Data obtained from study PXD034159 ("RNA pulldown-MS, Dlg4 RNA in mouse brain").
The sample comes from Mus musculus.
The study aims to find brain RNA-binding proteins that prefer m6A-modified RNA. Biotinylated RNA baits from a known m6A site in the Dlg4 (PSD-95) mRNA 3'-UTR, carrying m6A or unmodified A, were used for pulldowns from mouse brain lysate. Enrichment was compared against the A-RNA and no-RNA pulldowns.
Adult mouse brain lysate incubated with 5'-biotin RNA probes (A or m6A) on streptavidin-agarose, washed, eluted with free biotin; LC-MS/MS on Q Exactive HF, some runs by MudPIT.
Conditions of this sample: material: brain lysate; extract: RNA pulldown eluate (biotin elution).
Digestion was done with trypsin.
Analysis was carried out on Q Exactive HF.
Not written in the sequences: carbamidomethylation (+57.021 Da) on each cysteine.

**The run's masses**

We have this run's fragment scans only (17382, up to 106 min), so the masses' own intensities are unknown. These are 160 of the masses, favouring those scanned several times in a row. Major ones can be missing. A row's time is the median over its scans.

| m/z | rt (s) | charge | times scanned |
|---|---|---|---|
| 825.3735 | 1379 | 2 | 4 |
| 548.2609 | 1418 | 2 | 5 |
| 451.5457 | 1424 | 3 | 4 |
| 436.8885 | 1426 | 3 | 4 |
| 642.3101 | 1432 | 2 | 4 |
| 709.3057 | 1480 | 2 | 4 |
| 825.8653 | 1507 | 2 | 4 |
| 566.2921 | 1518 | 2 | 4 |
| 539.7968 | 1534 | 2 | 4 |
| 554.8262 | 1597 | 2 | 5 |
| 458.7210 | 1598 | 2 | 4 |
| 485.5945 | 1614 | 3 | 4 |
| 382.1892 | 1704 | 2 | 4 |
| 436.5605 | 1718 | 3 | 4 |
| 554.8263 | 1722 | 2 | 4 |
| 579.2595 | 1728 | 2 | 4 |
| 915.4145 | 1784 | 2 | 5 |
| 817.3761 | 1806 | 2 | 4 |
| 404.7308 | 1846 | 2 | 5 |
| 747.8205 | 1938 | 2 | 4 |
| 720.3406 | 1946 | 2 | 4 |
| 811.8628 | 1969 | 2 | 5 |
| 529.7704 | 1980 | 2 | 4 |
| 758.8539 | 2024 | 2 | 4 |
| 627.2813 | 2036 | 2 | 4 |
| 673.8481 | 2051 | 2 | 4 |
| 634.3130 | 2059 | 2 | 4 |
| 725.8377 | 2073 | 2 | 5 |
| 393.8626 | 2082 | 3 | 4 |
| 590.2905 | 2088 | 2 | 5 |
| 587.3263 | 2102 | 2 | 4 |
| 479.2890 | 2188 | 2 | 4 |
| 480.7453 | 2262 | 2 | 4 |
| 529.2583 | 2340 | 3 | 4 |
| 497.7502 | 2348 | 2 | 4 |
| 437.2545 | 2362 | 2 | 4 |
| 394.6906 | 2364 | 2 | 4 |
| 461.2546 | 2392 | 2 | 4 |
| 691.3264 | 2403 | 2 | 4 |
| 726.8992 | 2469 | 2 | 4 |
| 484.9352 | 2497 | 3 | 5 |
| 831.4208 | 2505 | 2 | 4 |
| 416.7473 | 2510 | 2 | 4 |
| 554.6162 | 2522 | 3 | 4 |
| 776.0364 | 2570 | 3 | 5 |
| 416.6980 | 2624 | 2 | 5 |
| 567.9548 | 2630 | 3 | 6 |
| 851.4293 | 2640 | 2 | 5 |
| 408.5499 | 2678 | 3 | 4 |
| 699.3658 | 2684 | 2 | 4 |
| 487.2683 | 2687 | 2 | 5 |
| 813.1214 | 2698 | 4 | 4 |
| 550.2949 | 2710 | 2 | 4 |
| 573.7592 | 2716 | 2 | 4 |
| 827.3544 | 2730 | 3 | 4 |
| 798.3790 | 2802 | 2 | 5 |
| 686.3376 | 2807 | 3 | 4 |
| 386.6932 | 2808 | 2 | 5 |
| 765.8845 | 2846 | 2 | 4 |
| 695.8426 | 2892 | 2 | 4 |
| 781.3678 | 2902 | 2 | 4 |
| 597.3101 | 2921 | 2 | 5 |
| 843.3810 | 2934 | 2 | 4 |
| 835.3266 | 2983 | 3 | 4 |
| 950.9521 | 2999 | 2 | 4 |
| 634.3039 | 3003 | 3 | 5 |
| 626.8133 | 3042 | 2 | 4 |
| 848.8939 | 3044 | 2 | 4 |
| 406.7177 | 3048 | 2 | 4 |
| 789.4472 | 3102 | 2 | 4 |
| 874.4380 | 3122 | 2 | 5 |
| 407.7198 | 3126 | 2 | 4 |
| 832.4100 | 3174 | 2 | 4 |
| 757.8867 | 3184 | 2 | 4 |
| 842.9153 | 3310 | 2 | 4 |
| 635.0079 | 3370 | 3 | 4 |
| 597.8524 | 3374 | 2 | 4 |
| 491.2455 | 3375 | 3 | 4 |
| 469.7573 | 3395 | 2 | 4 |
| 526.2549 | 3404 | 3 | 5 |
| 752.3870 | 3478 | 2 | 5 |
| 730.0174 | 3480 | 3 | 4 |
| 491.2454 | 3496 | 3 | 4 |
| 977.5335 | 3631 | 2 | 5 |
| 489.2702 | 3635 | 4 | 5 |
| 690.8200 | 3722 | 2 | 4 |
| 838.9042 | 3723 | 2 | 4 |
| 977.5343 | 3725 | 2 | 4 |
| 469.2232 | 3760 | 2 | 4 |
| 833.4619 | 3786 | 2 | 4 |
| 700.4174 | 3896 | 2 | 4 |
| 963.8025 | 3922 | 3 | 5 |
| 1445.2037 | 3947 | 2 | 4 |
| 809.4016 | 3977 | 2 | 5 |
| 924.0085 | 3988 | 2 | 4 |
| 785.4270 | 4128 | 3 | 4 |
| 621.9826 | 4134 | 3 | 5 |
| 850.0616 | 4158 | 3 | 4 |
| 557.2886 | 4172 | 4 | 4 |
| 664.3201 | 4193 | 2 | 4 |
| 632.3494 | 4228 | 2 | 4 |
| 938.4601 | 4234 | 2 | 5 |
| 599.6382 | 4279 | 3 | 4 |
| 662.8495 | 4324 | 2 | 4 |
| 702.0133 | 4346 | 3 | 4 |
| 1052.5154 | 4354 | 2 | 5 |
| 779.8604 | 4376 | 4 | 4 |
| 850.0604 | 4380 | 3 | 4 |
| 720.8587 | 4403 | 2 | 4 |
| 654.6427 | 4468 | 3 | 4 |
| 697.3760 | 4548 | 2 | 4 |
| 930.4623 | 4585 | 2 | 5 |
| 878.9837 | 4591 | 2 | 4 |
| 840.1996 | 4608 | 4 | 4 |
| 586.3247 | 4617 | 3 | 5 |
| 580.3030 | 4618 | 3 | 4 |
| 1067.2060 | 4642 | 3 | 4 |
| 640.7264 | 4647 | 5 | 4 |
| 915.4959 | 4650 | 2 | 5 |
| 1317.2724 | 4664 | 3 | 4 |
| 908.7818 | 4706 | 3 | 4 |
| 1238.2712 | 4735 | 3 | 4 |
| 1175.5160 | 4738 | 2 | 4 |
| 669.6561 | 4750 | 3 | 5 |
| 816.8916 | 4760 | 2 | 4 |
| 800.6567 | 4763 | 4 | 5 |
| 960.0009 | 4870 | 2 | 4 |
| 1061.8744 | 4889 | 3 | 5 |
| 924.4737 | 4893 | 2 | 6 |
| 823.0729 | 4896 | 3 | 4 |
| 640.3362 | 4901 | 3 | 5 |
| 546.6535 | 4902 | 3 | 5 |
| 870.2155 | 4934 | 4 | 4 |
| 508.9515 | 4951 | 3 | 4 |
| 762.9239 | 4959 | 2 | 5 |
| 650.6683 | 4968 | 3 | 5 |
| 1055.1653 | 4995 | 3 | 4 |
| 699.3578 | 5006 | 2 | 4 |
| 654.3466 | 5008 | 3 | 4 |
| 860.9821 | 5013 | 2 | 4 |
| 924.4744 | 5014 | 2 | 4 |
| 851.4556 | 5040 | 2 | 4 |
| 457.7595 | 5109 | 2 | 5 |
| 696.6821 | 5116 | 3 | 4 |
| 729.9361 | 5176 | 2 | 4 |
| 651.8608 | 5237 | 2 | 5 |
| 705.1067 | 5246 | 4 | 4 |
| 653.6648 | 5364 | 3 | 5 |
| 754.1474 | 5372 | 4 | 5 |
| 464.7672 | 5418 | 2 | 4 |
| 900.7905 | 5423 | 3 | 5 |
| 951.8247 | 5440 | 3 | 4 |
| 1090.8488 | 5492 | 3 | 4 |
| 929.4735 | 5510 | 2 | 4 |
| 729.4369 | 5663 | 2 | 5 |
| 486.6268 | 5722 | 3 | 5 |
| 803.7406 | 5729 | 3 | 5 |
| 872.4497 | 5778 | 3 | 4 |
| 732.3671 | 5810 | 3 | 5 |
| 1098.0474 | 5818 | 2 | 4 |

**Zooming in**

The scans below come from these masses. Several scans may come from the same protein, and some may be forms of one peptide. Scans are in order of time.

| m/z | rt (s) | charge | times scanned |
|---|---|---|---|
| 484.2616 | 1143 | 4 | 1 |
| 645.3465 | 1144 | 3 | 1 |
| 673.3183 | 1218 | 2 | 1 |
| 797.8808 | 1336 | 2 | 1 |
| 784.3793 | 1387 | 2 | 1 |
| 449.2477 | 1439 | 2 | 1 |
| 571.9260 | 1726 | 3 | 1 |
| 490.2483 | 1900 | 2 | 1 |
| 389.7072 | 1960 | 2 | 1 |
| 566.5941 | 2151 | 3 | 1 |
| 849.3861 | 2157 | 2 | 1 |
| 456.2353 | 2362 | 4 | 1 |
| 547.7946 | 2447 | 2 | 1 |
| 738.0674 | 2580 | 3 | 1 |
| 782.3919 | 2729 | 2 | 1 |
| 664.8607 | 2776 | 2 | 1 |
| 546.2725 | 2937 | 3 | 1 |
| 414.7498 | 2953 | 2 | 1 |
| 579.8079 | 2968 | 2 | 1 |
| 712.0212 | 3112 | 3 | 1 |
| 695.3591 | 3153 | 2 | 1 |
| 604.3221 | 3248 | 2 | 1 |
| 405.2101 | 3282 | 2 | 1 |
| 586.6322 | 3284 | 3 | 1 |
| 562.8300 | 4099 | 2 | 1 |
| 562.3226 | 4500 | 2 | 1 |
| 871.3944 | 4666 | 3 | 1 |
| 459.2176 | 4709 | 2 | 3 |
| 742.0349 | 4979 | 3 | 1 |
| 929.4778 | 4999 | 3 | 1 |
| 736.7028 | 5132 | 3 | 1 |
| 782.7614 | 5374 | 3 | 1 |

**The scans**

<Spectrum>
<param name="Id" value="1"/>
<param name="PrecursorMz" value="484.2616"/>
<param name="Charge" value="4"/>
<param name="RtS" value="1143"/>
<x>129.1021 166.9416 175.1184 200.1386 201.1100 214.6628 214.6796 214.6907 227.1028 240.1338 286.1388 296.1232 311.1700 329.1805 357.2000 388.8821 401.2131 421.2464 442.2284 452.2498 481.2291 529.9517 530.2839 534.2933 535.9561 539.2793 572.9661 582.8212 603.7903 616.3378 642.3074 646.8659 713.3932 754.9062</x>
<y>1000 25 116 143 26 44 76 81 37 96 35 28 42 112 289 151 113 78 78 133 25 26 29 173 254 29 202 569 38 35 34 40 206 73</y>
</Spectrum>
Top hit: AKEPSEKPPEKPSKPER
ID confidence: 99%
Source protein: Microtubule-associated protein 1A (Map1a, Q9QYR6)
Peak assignments: y1 (175.12) | y3 (401.21) | y3^2 (201.11) | y5 (616.34) | y6 (713.39) | y6^2 (357.20) | y7^2 (421.25) | y9^2 (534.29) | y10^2 (582.82) | y10^3 (388.88) | y11^2 (646.87) | y13^2 (754.91) | y14^3 (535.96) | b2 (200.14) | b3 (329.18) | b6 (642.31) | b3-H2O (311.17) | internal EP (227.10) | internal KEPS (442.23) | internal EKPP (452.25) | internal PSEKP (539.28)

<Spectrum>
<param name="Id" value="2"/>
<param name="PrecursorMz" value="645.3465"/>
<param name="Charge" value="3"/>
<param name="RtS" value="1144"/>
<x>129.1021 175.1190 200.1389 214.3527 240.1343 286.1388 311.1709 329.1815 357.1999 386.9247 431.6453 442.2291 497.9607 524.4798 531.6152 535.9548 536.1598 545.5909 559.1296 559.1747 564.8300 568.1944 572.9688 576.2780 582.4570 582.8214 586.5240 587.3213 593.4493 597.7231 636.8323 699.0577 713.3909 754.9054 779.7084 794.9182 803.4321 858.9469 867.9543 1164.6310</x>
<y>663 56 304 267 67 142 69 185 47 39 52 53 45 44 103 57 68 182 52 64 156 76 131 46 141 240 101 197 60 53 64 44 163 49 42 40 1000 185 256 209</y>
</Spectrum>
The same neutral mass as scan 1, at another charge and at about the same time. Shared peaks include scan 1's b2, b3, y1, y6, y6^2, y10^2, y13^2 and y14^3.
Top hit: AKEPSEKPPEKPSKPER
ID confidence: 90%
Source protein: Microtubule-associated protein 1A (Map1a, Q9QYR6)
Peak assignments: y1 (175.12) | y6 (713.39) | y6^2 (357.20) | y10 (1164.63) | y10^2 (582.82) | y13^2 (754.91) | y14^2 (803.43) | y14^3 (535.95) | y15^2 (867.95) | b2 (200.14) | b3 (329.18) | y14-NH3^2 (794.92) | y15-H2O^2 (858.95) | b3-H2O (311.17) | internal KEPS (442.23)

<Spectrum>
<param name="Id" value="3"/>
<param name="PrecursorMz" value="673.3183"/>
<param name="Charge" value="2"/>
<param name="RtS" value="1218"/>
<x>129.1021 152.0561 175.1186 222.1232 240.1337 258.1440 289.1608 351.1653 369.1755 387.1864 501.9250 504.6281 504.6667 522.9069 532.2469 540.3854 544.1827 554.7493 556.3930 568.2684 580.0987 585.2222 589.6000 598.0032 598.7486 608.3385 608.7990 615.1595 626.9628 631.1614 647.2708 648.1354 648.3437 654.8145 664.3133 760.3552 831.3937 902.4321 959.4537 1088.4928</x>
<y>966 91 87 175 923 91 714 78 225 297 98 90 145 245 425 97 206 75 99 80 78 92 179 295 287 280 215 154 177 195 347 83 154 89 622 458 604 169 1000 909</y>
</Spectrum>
Top hit: EKEGAALDQDNR
ID confidence: 99%
Source protein: Microtubule-associated protein 1A (Map1a, Q9QYR6)
Peak assignments: y1 (175.12) | y2 (289.16) | y4 (532.25) | y5 (647.27) | y6 (760.36) | y7 (831.39) | y8 (902.43) | y9 (959.45) | y10 (1088.49) | y11^2 (608.80) | b2 (258.14) | b3 (387.19) | b2-H2O (240.13) | b3-H2O (369.18) | b6-H2O (568.27) | prec-H2O^2 (664.31)

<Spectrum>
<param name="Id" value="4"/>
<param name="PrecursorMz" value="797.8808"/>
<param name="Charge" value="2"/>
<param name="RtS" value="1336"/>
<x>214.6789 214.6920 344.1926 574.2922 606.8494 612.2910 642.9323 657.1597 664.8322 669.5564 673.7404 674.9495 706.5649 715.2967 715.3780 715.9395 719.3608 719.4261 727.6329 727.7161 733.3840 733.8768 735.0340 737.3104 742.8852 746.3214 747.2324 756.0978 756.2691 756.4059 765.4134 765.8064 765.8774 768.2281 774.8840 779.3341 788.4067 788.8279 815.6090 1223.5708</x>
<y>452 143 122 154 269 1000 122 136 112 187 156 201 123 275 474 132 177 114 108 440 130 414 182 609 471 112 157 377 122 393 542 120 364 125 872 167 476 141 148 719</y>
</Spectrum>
Top hit: TGGGVPGSSSPHPGTGSR
ID confidence: 60%
Source protein: Arf-GAP with GTPase, ANK repeat and PH domain-containing protein 2 (Agap2, Q3UHD9), if the peptide is right
Peak assignments: y6 (574.29) | y13 (1223.57) | y13^2 (612.29)

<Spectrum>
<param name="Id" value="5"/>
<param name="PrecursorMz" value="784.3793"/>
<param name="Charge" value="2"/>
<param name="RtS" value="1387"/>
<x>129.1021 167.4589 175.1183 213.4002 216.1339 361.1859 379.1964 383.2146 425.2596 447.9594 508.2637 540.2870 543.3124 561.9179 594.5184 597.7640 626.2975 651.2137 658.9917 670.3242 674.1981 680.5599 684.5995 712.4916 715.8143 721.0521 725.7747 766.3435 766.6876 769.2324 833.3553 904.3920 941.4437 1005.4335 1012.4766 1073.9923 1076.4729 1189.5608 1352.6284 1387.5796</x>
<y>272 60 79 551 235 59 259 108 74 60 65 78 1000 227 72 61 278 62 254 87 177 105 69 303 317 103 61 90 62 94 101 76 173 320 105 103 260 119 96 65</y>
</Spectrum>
Top hit: SKYLATASTM[Oxidation]DHAR
ID confidence: 99%
Source protein: Myelin basic protein (Mbp, P04370)
Peak assignments: y1 (175.12) | y3 (383.21) | y7 (833.36) | y8 (904.39) | y9 (1005.43) | y10 (1076.47) | y11 (1189.56) | y12 (1352.63) | b2 (216.13) | b3 (379.20) | y9-CH4SO (941.44) | y10-CH4SO (1012.48) | b3-H2O (361.19)

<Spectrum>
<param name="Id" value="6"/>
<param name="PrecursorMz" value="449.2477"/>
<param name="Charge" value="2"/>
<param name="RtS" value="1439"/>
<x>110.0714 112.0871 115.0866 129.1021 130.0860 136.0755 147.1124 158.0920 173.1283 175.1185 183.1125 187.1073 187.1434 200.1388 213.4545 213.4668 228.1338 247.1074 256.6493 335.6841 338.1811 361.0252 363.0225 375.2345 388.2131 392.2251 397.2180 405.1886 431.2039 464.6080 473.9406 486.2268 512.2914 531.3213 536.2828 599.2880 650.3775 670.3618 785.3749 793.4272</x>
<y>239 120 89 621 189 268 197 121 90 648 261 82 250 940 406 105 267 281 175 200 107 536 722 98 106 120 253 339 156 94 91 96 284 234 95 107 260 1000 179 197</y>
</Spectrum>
Top hit: NLGTHLSR
ID confidence: 99%
Source protein: Arf-GAP with GTPase, ANK repeat and PH domain-containing protein 2 (Agap2, Q3UHD9) (or a close relative)
Peak assignments: y1 (175.12) | y3 (375.23) | y4 (512.29) | y4^2 (256.65) | y6 (670.36) | y6^2 (335.68) | y7^2 (392.23) | b2 (228.13) | y1-NH3 (158.09) | a2 (200.14) | internal HLS (338.18) | imm(H) (110.07) | imm(R-NH3) (112.09)

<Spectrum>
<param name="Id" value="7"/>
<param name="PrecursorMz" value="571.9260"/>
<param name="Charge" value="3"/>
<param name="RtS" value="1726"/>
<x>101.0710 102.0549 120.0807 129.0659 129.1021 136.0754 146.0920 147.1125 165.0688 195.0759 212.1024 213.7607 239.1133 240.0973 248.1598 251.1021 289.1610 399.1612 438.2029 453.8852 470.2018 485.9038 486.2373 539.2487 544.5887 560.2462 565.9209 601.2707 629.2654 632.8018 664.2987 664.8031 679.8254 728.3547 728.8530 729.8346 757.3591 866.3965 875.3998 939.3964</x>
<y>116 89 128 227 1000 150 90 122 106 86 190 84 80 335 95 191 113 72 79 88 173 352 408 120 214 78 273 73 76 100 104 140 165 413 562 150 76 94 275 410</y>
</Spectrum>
Top hit: QQEGGFKPNYM[Oxidation]ENR
ID confidence: 60%
Source protein: Paraspeckle component 1 (Pspc1, Q8R326), if the peptide is right
Peak assignments: y2 (289.16) | y7 (939.40) | y7^2 (470.20) | y11^2 (664.80) | y7-CH4SO (875.40) | y7-CH4SO^2 (438.20) | b2-H2O (239.11) | b2-NH3 (240.10) | b6-H2O (629.27) | b7-H2O (757.36) | a1 (101.07) | prec-H2O^3 (565.92) | imm(E) (102.05) | imm(F) (120.08) | imm(Y) (136.08)

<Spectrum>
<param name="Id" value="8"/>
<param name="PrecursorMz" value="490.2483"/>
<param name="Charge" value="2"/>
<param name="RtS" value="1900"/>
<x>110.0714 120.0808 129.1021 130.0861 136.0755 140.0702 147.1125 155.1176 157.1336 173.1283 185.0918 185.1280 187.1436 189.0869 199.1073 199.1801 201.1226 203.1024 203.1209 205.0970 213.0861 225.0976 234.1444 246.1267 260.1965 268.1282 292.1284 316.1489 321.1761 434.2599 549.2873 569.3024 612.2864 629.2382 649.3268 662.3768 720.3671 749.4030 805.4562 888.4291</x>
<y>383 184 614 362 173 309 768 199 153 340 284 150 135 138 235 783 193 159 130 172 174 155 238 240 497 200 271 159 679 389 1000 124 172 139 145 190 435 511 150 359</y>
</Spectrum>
Top hit: ETSLDISSK
ID confidence: 99%
Source protein: Microtubule-associated protein 1A (Map1a, Q9QYR6)
Peak assignments: y1 (147.11) | y2 (234.14) | y3 (321.18) | y4 (434.26) | y5 (549.29) | y6 (662.38) | y7 (749.40) | y1-H2O (129.10) | y1-NH3 (130.09) | b2-H2O (213.09) | a2 (203.10) | internal SLD (316.15)

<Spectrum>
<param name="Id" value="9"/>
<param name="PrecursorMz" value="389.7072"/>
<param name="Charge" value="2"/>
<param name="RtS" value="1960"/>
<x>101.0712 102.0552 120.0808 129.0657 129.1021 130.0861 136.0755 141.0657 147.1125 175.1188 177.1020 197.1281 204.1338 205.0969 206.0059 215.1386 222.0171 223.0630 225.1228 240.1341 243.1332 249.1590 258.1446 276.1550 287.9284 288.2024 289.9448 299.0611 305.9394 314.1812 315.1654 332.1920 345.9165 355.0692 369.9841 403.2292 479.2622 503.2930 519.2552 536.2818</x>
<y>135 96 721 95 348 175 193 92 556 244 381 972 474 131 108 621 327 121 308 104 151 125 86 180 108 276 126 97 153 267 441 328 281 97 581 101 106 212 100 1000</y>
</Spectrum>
Top hit: ELGFQGK
ID confidence: 99%
Source protein: Microtubule-associated protein 1A (Map1a, Q9QYR6)
Peak assignments: y1 (147.11) | y2 (204.13) | y3 (332.19) | y4 (479.26) | y4^2 (240.13) | y5 (536.28) | b2 (243.13) | y1-H2O (129.10) | y1-NH3 (130.09) | y3-H2O (314.18) | y3-NH3 (315.17) | y5-NH3 (519.26) | b2-H2O (225.12) | a1 (102.06) | a2 (215.14) | internal GF-CO (177.10) | internal GF (205.10) | imm(Q) (101.07) | imm(F) (120.08)

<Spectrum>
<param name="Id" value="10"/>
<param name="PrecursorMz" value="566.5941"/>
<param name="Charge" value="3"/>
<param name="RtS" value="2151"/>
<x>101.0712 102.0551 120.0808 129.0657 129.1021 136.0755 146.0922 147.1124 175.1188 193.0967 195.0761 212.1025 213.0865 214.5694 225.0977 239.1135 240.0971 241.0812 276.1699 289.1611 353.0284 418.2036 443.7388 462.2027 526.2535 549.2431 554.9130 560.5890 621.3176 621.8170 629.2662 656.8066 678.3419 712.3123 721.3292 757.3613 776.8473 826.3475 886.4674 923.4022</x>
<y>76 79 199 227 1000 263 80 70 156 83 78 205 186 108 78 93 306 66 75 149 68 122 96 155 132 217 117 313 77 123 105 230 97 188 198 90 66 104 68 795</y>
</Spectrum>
Top hit: QQEGGFKPNYMENR
ID confidence: 99%
Source protein: Paraspeckle component 1 (Pspc1, Q8R326)
Peak assignments: y1 (175.12) | y2 (289.16) | y3 (418.20) | y4 (549.24) | y5 (712.31) | y6 (826.35) | y7 (923.40) | y7^2 (462.20) | y8^2 (526.25) | y11^2 (656.81) | y12^2 (721.33) | y13-NH3^2 (776.85) | b2-H2O (239.11) | b2-NH3 (240.10) | b6-H2O (629.27) | b7-H2O (757.36) | a1 (101.07) | prec-H2O^3 (560.59) | internal PN (212.10) | internal FK (276.17) | imm(E) (102.06) | imm(F) (120.08) | imm(Y) (136.08)

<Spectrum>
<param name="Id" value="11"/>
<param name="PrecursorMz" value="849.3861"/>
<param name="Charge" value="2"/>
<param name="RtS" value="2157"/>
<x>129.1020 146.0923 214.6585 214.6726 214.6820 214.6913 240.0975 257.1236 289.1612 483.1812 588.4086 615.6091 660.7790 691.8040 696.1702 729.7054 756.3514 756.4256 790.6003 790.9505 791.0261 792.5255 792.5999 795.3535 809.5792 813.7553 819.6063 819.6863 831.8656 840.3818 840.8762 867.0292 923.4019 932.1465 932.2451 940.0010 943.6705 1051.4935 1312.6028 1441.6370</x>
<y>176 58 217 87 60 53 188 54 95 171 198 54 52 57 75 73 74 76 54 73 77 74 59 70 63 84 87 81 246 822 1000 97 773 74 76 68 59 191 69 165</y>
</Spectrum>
Top hit: QQEGGFKPNYMENR
ID confidence: 90%
Source protein: Paraspeckle component 1 (Pspc1, Q8R326)
Peak assignments: y2 (289.16) | y7 (923.40) | y8 (1051.49) | y11 (1312.60) | y12 (1441.64) | b2 (257.12) | b2-NH3 (240.10) | b5-NH3 (483.18) | prec-H2O^2 (840.38) | prec-NH3^2 (840.88)

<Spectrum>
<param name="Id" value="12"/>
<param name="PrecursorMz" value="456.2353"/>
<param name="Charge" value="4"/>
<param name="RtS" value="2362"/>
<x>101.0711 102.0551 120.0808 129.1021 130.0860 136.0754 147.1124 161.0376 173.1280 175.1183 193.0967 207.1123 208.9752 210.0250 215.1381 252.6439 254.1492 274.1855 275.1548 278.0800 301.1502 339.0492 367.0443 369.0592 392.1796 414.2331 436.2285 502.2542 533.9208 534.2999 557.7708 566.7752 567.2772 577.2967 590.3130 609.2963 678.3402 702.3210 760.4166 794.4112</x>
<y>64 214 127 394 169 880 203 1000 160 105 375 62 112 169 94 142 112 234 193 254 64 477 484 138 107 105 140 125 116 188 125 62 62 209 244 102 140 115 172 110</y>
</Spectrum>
Top hit: GKDLYLEDQGLAEKDK
ID confidence: 99%
Source protein: Microtubule-associated protein 1A (Map1a, Q9QYR6)
Peak assignments: y1 (147.11) | y5 (590.31) | y7 (760.42) | y9^2 (502.25) | y10^2 (566.78) | b3 (301.15) | b4 (414.23) | b5 (577.30) | y1-H2O (129.10) | y1-NH3 (130.09) | y8-NH3^2 (436.23) | y10-H2O^2 (557.77) | internal DLY (392.18) | imm(Q) (101.07) | imm(E) (102.06) | imm(Y) (136.08) | y10^2 iso1 (567.28)

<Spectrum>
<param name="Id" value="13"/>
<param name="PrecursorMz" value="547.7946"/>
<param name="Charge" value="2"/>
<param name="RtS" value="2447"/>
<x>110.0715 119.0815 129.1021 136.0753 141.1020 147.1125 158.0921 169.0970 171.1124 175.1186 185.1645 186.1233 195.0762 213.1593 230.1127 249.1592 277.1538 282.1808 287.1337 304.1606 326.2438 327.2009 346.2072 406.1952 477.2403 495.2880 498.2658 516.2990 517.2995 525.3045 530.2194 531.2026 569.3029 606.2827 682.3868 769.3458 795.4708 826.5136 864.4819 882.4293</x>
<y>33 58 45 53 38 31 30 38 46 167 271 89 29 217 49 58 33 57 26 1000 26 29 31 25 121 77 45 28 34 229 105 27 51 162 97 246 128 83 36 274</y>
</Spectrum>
Top hit: LVIYEGGTSR
ID confidence: 99%
Source protein: Advillin (Avil, O88398)
Peak assignments: y1 (175.12) | y5 (477.24) | y6 (606.28) | y7 (769.35) | y8 (882.43) | b2 (213.16) | b3 (326.24) | y1-NH3 (158.09) | a2 (185.16) | internal IYE (406.20) | imm(Y) (136.08)

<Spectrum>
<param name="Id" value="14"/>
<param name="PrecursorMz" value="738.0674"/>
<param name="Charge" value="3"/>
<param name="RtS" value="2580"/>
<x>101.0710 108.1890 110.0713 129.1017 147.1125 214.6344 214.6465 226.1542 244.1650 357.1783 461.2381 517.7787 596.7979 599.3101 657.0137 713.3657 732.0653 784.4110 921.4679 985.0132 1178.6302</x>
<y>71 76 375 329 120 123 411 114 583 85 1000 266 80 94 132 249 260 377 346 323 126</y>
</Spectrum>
Top hit: RTGQPMIHIYLDKETGKPK
ID confidence: 90%
Source protein: RNA-binding protein EWS (Ewsr1, Q61545)
Peak assignments: y1 (147.11) | y2 (244.17) | y10 (1178.63) | b7 (784.41) | b8 (921.47) | b8^2 (461.24) | b9^2 (517.78) | b10^2 (599.31) | b12^2 (713.37) | b17^2 (985.01) | y1-H2O (129.10) | y2-H2O (226.15) | prec-H2O^3 (732.07) | imm(Q) (101.07) | imm(H) (110.07)

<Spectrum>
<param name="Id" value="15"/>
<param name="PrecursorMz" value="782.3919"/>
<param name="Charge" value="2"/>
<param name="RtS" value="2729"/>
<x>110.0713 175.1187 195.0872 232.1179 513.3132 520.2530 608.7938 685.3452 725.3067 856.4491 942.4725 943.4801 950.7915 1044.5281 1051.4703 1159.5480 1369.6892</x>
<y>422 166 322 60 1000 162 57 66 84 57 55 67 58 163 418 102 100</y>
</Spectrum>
Top hit: HGPLDTSVEDPQLR
ID confidence: 99%
Source protein: Arf-GAP with GTPase, ANK repeat and PH domain-containing protein 2 (Agap2, Q3UHD9)
Peak assignments: y1 (175.12) | y4 (513.31) | y7 (856.45) | y8 (943.48) | y9 (1044.53) | y10 (1159.55) | y12 (1369.69) | y12^2 (685.35) | b2 (195.09) | b5 (520.25) | b10 (1051.47) | imm(H) (110.07)

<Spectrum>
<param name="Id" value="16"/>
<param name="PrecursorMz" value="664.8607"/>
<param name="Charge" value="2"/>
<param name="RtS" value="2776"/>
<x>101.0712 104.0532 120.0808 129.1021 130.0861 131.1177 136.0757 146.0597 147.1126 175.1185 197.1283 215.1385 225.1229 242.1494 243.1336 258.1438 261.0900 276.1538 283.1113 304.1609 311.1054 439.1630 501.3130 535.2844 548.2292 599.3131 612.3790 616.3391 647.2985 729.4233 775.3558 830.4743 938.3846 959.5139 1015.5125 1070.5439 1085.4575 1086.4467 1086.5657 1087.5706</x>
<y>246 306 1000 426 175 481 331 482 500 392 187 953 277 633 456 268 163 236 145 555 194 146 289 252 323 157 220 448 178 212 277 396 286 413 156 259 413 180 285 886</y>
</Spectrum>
Top hit: LQQETLDVQVR
ID confidence: 99%
Source protein: Advillin (Avil, O88398)
Peak assignments: y1 (175.12) | y4 (501.31) | y5 (616.34) | y6 (729.42) | y7 (830.47) | y8 (959.51) | y9 (1087.57) | b2 (242.15) | y5-NH3 (599.31) | y9-NH3 (1070.54) | y9-H2O^2 (535.28) | b2-NH3 (225.12) | imm(Q) (101.07)

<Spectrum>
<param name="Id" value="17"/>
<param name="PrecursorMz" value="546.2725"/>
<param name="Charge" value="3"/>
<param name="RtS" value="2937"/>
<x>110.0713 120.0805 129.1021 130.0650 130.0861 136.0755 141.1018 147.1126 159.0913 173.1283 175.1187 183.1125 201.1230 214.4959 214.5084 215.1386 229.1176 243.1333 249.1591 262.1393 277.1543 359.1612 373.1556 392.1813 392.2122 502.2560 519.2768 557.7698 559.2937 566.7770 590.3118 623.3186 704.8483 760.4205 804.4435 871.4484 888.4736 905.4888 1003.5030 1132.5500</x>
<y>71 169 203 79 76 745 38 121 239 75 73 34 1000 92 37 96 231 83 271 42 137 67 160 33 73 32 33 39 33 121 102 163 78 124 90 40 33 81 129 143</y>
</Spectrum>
Relative to scan 12, this peptide measures about 185.12 Da lighter. Shared peaks include that scan's y1, y5, y7, y9^2 and y10^2. Shifted by that mass: scan 12's b4 to 229.12 (b2 here), b5 to 392.18 (b3 here).
Top hit: DLYLEDQGLAEKDK
ID confidence: 99%
Source protein: Microtubule-associated protein 1A (Map1a, Q9QYR6)
Peak assignments: y1 (147.11) | y2 (262.14) | y4 (519.28) | y5 (590.31) | y7 (760.42) | y8 (888.47) | y9 (1003.50) | y9^2 (502.26) | y10 (1132.55) | y10^2 (566.78) | y11^2 (623.32) | y12^2 (704.85) | b2 (229.12) | b3 (392.18) | y1-H2O (129.10) | y1-NH3 (130.09) | y8-NH3 (871.45) | y10-H2O^2 (557.77) | a2 (201.12) | internal LE-CO (215.14) | internal LE (243.13) | internal LY-CO (249.16) | internal LY (277.15) | imm(Y) (136.08)

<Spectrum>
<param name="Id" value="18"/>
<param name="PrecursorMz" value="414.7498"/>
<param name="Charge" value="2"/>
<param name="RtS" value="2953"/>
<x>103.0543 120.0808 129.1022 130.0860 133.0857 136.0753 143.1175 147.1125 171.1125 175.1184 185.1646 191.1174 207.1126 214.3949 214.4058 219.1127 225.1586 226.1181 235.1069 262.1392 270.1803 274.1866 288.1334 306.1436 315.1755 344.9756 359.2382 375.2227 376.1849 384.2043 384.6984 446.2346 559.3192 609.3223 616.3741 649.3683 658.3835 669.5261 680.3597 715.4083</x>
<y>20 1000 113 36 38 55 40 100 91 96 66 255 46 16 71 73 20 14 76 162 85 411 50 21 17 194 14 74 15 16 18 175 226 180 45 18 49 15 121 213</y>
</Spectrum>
Top hit: LGVLGDVR
ID confidence: 99%
Source protein: Arf-GAP with GTPase, ANK repeat and PH domain-containing protein 2 (Agap2, Q3UHD9)
Peak assignments: y1 (175.12) | y2 (274.19) | y4 (446.23) | y5 (559.32) | y6 (658.38) | y7 (715.41) | b2 (171.11) | b3 (270.18) | a2 (143.12)

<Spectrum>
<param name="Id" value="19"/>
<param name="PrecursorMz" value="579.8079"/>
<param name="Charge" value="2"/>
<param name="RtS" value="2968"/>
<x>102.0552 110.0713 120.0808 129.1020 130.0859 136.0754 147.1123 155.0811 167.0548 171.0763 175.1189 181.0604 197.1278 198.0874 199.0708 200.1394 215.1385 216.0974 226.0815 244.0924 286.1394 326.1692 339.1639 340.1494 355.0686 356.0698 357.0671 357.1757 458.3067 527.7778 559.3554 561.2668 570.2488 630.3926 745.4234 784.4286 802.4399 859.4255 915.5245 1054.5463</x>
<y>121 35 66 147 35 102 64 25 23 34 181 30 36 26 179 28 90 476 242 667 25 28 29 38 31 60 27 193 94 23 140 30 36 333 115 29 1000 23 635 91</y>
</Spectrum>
Top hit: NELGDATAIVR
ID confidence: 99%
Source protein: Advillin (Avil, O88398)
Peak assignments: y1 (175.12) | y4 (458.31) | y5 (559.36) | y6 (630.39) | y7 (745.42) | y8 (802.44) | y9 (915.52) | b2 (244.09) | b3 (357.18) | y8-H2O (784.43) | b2-H2O (226.08) | b3-H2O (339.16) | b3-NH3 (340.15) | a2 (216.10) | internal LGD (286.14) | imm(E) (102.06)

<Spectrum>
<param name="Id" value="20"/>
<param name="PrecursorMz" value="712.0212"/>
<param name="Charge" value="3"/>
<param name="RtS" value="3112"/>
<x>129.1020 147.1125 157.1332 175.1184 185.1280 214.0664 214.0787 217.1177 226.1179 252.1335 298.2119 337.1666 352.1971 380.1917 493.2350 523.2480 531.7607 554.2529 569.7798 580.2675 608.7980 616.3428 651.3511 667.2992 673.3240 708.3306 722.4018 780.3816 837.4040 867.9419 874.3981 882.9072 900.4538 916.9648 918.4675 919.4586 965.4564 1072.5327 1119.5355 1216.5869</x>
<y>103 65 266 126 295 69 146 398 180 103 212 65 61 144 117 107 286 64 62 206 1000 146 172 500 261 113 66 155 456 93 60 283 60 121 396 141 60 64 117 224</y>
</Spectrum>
Top hit: STGGPPGPGPLPGPQGLSSSSGSR
ID confidence: 99%
Source protein: Arf-GAP with GTPase, ANK repeat and PH domain-containing protein 2 (Agap2, Q3UHD9)
Peak assignments: y1 (175.12) | y5 (493.24) | y6 (580.27) | y7 (667.30) | y8 (780.38) | y9 (837.40) | y10 (965.46) | y11^2 (531.76) | y12 (1119.54) | y13 (1216.59) | y13^2 (608.80) | y19^2 (867.94) | b7 (554.25) | b9 (708.33) | b11 (918.47) | b13 (1072.53) | y11-NH3^2 (523.25) | b11-H2O (900.45) | internal PQ (226.12) | internal GPP (252.13) | internal PGPQ (380.19)

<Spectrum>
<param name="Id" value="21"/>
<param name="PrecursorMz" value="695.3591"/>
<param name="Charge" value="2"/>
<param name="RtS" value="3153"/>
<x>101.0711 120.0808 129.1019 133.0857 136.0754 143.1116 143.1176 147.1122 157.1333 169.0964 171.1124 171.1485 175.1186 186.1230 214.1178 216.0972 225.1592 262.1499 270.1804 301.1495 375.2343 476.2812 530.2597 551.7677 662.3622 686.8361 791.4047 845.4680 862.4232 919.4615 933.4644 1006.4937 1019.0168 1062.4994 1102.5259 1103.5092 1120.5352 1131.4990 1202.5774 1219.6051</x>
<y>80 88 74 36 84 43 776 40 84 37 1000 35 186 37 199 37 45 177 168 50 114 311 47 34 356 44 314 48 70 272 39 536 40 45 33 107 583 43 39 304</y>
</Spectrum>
Top hit: AVVNSQEWTLSR
ID confidence: 99%
Source protein: Arf-GAP with GTPase, ANK repeat and PH domain-containing protein 2 (Agap2, Q3UHD9)
Peak assignments: y1 (175.12) | y2 (262.15) | y3 (375.23) | y4 (476.28) | y5 (662.36) | y6 (791.40) | y7 (919.46) | y8 (1006.49) | y9 (1120.54) | y10 (1219.61) | b2 (171.11) | b3 (270.18) | y9-H2O (1102.53) | y9-NH3 (1103.51) | y9-H2O^2 (551.77) | y10-NH3 (1202.58) | a2 (143.12) | internal VN-CO (186.12) | internal VN (214.12) | internal SQ (216.10) | internal VNS (301.15) | internal EWTL (530.26) | imm(Q) (101.07)

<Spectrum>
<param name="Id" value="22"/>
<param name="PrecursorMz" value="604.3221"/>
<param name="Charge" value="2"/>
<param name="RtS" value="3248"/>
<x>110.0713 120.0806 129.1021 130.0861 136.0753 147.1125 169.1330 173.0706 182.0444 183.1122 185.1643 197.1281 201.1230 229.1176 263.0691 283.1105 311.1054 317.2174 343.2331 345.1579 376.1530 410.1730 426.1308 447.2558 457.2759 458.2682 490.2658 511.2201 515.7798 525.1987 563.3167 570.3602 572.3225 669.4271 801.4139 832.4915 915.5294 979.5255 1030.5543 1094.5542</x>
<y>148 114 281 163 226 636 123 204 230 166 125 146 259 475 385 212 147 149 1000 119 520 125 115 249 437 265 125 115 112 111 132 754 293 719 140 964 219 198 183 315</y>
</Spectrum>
Top hit: LDM[Oxidation]YVLNPVK
ID confidence: 99%
Source protein: Microtubule-associated protein 1A (Map1a, Q9QYR6)
Peak assignments: y1 (147.11) | y3 (343.23) | y4 (457.28) | y5 (570.36) | y6 (669.43) | y7 (832.49) | y8 (979.53) | y8^2 (490.27) | y9 (1094.55) | b2 (229.12) | b3 (376.15) | y1-H2O (129.10) | y1-NH3 (130.09) | y8-CH4SO (915.53) | y8-CH4SO^2 (458.27) | y9-CH4SO (1030.55) | b7-CH4SO (801.41) | a2 (201.12) | prec-CH4SO^2 (572.32) | internal PV-CO (169.13) | internal PV (197.13) | internal DM[Oxidation] (263.07) | internal M[Oxidation]Y-CO (283.11) | internal M[Oxidation]Y (311.11) | internal M[Oxidation]YV (410.17) | internal DM[Oxidation]Y (426.13) | internal DM[Oxidation]YV (525.20) | imm(Y) (136.08)

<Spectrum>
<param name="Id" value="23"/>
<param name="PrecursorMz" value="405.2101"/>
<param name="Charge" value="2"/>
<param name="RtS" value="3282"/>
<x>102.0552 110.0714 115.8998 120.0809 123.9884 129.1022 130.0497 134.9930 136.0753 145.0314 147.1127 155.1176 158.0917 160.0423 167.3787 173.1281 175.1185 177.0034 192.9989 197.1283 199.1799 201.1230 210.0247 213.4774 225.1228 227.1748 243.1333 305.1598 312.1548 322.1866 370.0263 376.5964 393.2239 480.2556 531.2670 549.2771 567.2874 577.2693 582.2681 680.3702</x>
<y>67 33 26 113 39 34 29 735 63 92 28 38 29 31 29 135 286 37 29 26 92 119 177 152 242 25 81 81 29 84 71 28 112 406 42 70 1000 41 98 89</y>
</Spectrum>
Top hit: [Acetyl]-SLSSAFR
ID confidence: 99%
Source protein: Advillin (Avil, O88398)
Peak assignments: y1 (175.12) | y2 (322.19) | y3 (393.22) | y4 (480.26) | y5 (567.29) | y6 (680.37) | b1 (130.05) | b2 (243.13) | y1-NH3 (158.09) | y2-NH3 (305.16) | y5-H2O (549.28) | b2-H2O (225.12) | b3-H2O (312.15) | a1 (102.06) | internal LS-CO (173.13) | internal LS (201.12) | imm(F) (120.08)

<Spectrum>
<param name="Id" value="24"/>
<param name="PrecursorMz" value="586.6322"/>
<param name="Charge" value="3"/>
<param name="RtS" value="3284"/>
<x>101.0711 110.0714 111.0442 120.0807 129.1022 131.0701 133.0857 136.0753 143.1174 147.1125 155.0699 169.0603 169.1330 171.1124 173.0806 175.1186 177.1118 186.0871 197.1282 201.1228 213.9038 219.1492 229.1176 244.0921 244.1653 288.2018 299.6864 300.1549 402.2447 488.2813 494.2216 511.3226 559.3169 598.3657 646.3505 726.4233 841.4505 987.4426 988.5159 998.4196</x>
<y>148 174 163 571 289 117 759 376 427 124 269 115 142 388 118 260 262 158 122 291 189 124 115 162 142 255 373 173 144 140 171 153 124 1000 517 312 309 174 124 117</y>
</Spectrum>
Top hit: AVEVDQQFDGAPVQVR
ID confidence: 99%
Source protein: Advillin (Avil, O88398)
Peak assignments: y1 (175.12) | y3 (402.24) | y5 (598.37) | y5^2 (299.69) | y7 (726.42) | y8 (841.45) | y9 (988.52) | b2 (171.11) | b3 (300.15) | a2 (143.12) | internal PV-CO (169.13) | internal PV (197.13) | internal VE-CO (201.12) | internal VE (229.12) | internal DQ (244.09) | imm(Q) (101.07) | imm(F) (120.08)

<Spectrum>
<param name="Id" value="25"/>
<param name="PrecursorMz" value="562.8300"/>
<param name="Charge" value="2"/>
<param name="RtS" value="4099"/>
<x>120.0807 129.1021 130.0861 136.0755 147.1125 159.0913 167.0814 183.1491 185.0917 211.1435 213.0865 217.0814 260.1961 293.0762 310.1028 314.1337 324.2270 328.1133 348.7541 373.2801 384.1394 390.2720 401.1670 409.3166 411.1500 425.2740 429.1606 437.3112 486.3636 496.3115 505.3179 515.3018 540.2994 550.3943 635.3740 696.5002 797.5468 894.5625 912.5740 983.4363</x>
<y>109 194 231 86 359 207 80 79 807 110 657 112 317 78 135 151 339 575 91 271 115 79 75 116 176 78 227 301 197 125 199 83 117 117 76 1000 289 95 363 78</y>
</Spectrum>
Top hit: DPDTPILIIK
ID confidence: 99%
Source protein: Advillin (Avil, O88398)
Peak assignments: y1 (147.11) | y2 (260.20) | y3 (373.28) | y4 (486.36) | y6 (696.50) | y6^2 (348.75) | y7 (797.55) | y8 (912.57) | y9^2 (505.32) | b2 (213.09) | b3 (328.11) | b4 (429.16) | y1-H2O (129.10) | y1-NH3 (130.09) | y7-H2O^2 (390.27) | y8-H2O (894.56) | y9-H2O^2 (496.31) | b3-H2O (310.10) | b4-H2O (411.15) | a2 (185.09) | a4 (401.17) | internal PI-CO (183.15) | internal PI (211.14) | internal DT (217.08) | internal PDT (314.13) | internal PIL (324.23) | internal TPIL (425.27) | internal PILI (437.31) | internal PILII (550.39)

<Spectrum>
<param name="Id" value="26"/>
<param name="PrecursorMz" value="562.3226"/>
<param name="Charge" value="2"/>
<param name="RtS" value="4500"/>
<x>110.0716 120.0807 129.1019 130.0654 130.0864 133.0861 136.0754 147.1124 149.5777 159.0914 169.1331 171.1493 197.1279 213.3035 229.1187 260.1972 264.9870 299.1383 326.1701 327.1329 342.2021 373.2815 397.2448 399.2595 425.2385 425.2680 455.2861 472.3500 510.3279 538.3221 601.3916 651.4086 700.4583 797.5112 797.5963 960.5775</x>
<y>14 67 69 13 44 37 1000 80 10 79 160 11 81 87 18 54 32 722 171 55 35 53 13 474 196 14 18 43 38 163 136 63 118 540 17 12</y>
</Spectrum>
Top hit: YYPVEVLLK
ID confidence: 99%
Source protein: Advillin (Avil, O88398)
Peak assignments: y1 (147.11) | y2 (260.20) | y3 (373.28) | y4 (472.35) | y5 (601.39) | y6 (700.46) | y7 (797.51) | y7^2 (399.26) | y8 (960.58) | b2 (327.13) | y1-H2O (129.10) | y1-NH3 (130.09) | a2 (299.14) | internal PV-CO (169.13) | internal PV (197.13) | internal VE (229.12) | internal PVE (326.17) | internal EVL (342.20) | internal PVEV (425.24) | internal EVLL (455.29) | internal PVEVL (538.32) | internal PVEVLL (651.41) | imm(Y) (136.08)

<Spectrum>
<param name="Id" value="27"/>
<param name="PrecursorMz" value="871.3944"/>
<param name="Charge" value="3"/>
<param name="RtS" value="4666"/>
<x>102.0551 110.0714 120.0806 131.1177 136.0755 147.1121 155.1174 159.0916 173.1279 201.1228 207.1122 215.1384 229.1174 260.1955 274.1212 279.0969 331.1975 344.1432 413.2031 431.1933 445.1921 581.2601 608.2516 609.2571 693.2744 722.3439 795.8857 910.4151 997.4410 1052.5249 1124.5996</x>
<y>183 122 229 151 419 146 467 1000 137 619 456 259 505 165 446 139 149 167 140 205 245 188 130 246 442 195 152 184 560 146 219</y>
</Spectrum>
Top hit: DLWPM[Oxidation]VSPEDTQSLSFSEESPSK
ID confidence: 60%
Source protein: Microtubule-associated protein 1A (Map1a, Q9QYR6), if the peptide is right
Peak assignments: y1 (147.11) | y3 (331.20) | y8 (910.42) | y9 (997.44) | b2 (229.12) | a2 (201.12) | internal VSPE (413.20) | internal PM[Oxidation]VS (431.19) | imm(E) (102.06) | imm(F) (120.08) | imm(W) (159.09)

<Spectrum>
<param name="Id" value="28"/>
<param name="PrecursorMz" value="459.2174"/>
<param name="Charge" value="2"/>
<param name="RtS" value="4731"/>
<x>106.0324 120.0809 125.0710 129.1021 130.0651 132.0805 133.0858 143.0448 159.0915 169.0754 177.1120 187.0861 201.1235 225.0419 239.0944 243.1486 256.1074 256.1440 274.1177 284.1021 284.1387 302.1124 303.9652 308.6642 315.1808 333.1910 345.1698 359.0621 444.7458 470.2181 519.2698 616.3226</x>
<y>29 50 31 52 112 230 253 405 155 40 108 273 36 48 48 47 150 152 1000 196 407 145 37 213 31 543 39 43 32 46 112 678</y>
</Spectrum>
Top hit: unknown

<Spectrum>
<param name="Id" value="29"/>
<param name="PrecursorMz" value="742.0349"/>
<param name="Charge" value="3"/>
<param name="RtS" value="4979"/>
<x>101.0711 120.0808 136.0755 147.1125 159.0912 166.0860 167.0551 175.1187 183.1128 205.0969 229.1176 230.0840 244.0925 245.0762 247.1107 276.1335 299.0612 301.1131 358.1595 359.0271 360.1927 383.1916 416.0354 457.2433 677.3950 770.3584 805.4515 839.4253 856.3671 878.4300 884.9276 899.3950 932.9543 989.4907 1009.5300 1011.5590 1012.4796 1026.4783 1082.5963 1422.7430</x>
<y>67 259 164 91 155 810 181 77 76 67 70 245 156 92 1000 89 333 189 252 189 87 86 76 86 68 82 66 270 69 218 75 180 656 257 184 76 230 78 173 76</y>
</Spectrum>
Top hit: VM[Oxidation]LPGQCHYLGLPVADYFK
ID confidence: 90%
Source protein: ERI1 exoribonuclease 3 (Eri3, Q8C460)
Peak assignments: y1 (147.11) | y7 (839.43) | y9 (1009.53) | y12 (1422.74) | y16^2 (932.95) | y17^2 (989.49) | b2 (247.11) | b3 (360.19) | b4 (457.24) | b2-CH4SO (183.11) | internal PVAD (383.19) | imm(Q) (101.07) | imm(F) (120.08) | imm(Y) (136.08)

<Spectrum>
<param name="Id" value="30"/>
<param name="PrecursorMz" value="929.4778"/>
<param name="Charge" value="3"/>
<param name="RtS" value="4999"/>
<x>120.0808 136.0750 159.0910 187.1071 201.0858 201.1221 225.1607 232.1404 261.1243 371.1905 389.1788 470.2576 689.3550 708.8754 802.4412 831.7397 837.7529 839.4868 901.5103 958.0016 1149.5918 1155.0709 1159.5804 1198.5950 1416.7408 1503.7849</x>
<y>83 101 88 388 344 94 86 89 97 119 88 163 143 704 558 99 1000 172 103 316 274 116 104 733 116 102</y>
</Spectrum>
Top hit: AEIGVIEGDKEAASPGLM[Oxidation]TVLQDTLGR
ID confidence: 90%
Source protein: Advillin (Avil, O88398)
Peak assignments: y2 (232.14) | y6 (689.36) | y7 (802.44) | y8 (901.51) | y10 (1149.59) | y13 (1416.74) | y13^2 (708.88) | y14 (1503.78) | b2 (201.09) | b4 (371.19) | b5 (470.26) | internal TV (201.12) | internal LM[Oxidation] (261.12)

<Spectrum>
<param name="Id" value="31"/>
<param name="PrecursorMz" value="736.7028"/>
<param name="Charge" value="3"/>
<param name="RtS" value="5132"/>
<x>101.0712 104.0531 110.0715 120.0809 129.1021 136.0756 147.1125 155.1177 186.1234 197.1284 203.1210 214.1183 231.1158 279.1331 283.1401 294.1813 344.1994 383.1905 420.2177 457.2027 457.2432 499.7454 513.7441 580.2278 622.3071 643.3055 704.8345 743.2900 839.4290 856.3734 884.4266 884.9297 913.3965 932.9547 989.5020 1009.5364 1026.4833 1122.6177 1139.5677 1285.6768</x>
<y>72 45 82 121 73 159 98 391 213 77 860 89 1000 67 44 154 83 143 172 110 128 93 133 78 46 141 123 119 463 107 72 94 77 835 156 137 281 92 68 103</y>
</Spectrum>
Against scan 29, the neutral mass is about 16.00 Da lighter. Shared peaks include scan 29's y1, y7, y9, y16^2 and y17^2. Shifted by that mass: scan 29's b2 to 231.12, b3 to 344.20.
Top hit: VMLPGQCHYLGLPVADYFK
ID confidence: 99%
Source protein: ERI1 exoribonuclease 3 (Eri3, Q8C460)
Peak assignments: y1 (147.11) | y2 (294.18) | y3 (457.24) | y5 (643.31) | y7 (839.43) | y7^2 (420.22) | y9 (1009.54) | y10 (1122.62) | y11 (1285.68) | y15^2 (884.43) | y16^2 (932.95) | y16^3 (622.31) | y17^2 (989.50) | b2 (231.12) | b3 (344.20) | y1-H2O (129.10) | a2 (203.12) | internal PV (197.13) | internal PGQ (283.14) | internal PVAD (383.19) | internal PGQCH (580.23) | internal PGQCHY (743.29) | imm(Q) (101.07) | imm(M) (104.05) | imm(H) (110.07) | imm(F) (120.08) | imm(Y) (136.08) | y15^2 iso1 (884.93)

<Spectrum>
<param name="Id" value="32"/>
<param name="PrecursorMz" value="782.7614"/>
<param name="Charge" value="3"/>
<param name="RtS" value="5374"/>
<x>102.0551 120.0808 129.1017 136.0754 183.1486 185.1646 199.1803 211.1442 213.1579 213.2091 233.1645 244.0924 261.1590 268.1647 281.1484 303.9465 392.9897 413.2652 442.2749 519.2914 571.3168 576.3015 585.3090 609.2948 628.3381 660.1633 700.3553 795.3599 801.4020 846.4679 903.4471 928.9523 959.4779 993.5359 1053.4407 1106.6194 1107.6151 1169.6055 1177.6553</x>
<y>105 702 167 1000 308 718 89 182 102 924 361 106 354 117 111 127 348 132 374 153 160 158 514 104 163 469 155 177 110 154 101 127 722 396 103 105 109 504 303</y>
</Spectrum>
Top hit: AKYEQLLFLAPLGTTEEPLGR
ID confidence: 90%
Source protein: Arf-GAP with GTPase, ANK repeat and PH domain-containing protein 2 (Agap2, Q3UHD9)
Peak assignments: y4 (442.27) | y5 (571.32) | y6 (700.36) | y7 (801.40) | y9 (959.48) | y11 (1169.61) | y11^2 (585.31) | b7 (846.47) | b8 (993.54) | b9 (1106.62) | b10 (1177.66) | y11-H2O^2 (576.30) | internal PL-CO (183.15) | internal PL (211.14) | internal LF-CO (233.16) | internal LF (261.16) | internal PLG (268.16) | imm(E) (102.06) | imm(F) (120.08) | imm(Y) (136.08) | b9 iso1 (1107.62)

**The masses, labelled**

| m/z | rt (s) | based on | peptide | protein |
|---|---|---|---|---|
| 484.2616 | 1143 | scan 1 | AKEPSEKPPEKPSKPER | Map1a |
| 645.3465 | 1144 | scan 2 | AKEPSEKPPEKPSKPER | Map1a |
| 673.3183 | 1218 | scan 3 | EKEGAALDQDNR | Map1a |
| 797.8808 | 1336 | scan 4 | TGGGVPGSSSPHPGTGSR (uncertain) | Agap2, if the peptide is right |
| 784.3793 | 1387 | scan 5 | SKYLATASTM[Oxidation]DHAR | Mbp |
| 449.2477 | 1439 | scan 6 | NLGTHLSR | Agap2 (or a close relative) |
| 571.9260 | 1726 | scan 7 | QQEGGFKPNYM[Oxidation]ENR (uncertain) | Pspc1, if the peptide is right |
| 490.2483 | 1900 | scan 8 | ETSLDISSK | Map1a |
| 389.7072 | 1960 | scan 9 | ELGFQGK | Map1a |
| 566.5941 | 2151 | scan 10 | QQEGGFKPNYMENR | Pspc1 |
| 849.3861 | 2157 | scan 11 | QQEGGFKPNYMENR | Pspc1 |
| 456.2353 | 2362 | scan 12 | GKDLYLEDQGLAEKDK | Map1a |
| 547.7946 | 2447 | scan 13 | LVIYEGGTSR | Avil |
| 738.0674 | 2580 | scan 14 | RTGQPMIHIYLDKETGKPK | Ewsr1 |
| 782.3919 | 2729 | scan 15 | HGPLDTSVEDPQLR | Agap2 |
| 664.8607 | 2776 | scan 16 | LQQETLDVQVR | Avil |
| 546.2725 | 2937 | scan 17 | DLYLEDQGLAEKDK | Map1a |
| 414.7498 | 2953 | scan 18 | LGVLGDVR | Agap2 |
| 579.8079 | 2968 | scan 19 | NELGDATAIVR | Avil |
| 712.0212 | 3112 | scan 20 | STGGPPGPGPLPGPQGLSSSSGSR | Agap2 |
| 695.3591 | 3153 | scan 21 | AVVNSQEWTLSR | Agap2 |
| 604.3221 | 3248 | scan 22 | LDM[Oxidation]YVLNPVK | Map1a |
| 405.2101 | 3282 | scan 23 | [Acetyl]-SLSSAFR | Avil |
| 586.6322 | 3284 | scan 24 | AVEVDQQFDGAPVQVR | Avil |
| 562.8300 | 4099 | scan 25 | DPDTPILIIK | Avil |
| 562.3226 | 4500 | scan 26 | YYPVEVLLK | Avil |
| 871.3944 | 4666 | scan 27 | DLWPM[Oxidation]VSPEDTQSLSFSEESPSK (uncertain) | Map1a, if the peptide is right |
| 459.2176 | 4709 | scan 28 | unknown | - |
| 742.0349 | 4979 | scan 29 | VM[Oxidation]LPGQCHYLGLPVADYFK | Eri3 |
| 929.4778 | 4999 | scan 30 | AEIGVIEGDKEAASPGLM[Oxidation]TVLQDTLGR | Avil |
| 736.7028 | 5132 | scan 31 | VMLPGQCHYLGLPVADYFK | Eri3 |
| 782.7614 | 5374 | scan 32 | AKYEQLLFLAPLGTTEEPLGR | Agap2 |

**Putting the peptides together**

- Scans 1, 2, 3, 8, 9, 12, 17 and 22: 7 peptides of Microtubule-associated protein 1A (Map1a, Q9QYR6). These scans cover residues 198-207, 363-379, 702-708, 1194-1202, 1417-1432 and 1531-1542 of its 2776 residues. Scan 27 may belong here too.
- Scans 6, 15, 18, 20, 21 and 32: 6 peptides of Arf-GAP with GTPase, ANK repeat and PH domain-containing protein 2 (Agap2, Q3UHD9). These scans cover residues 349-372, 385-396, 403-410, 969-976, 1030-1050 and 1073-1086 of its 1186 residues. 1 of the peptides could also come from a close relative. Scan 4 may belong here too.
- Scans 13, 16, 19, 23, 24, 25, 26 and 30: 8 peptides of Advillin (Avil, O88398). These scans cover residues 2-8, 203-229, 460-475, 493-502, 607-617, 687-696, 727-737 and 758-766 of its 819 residues.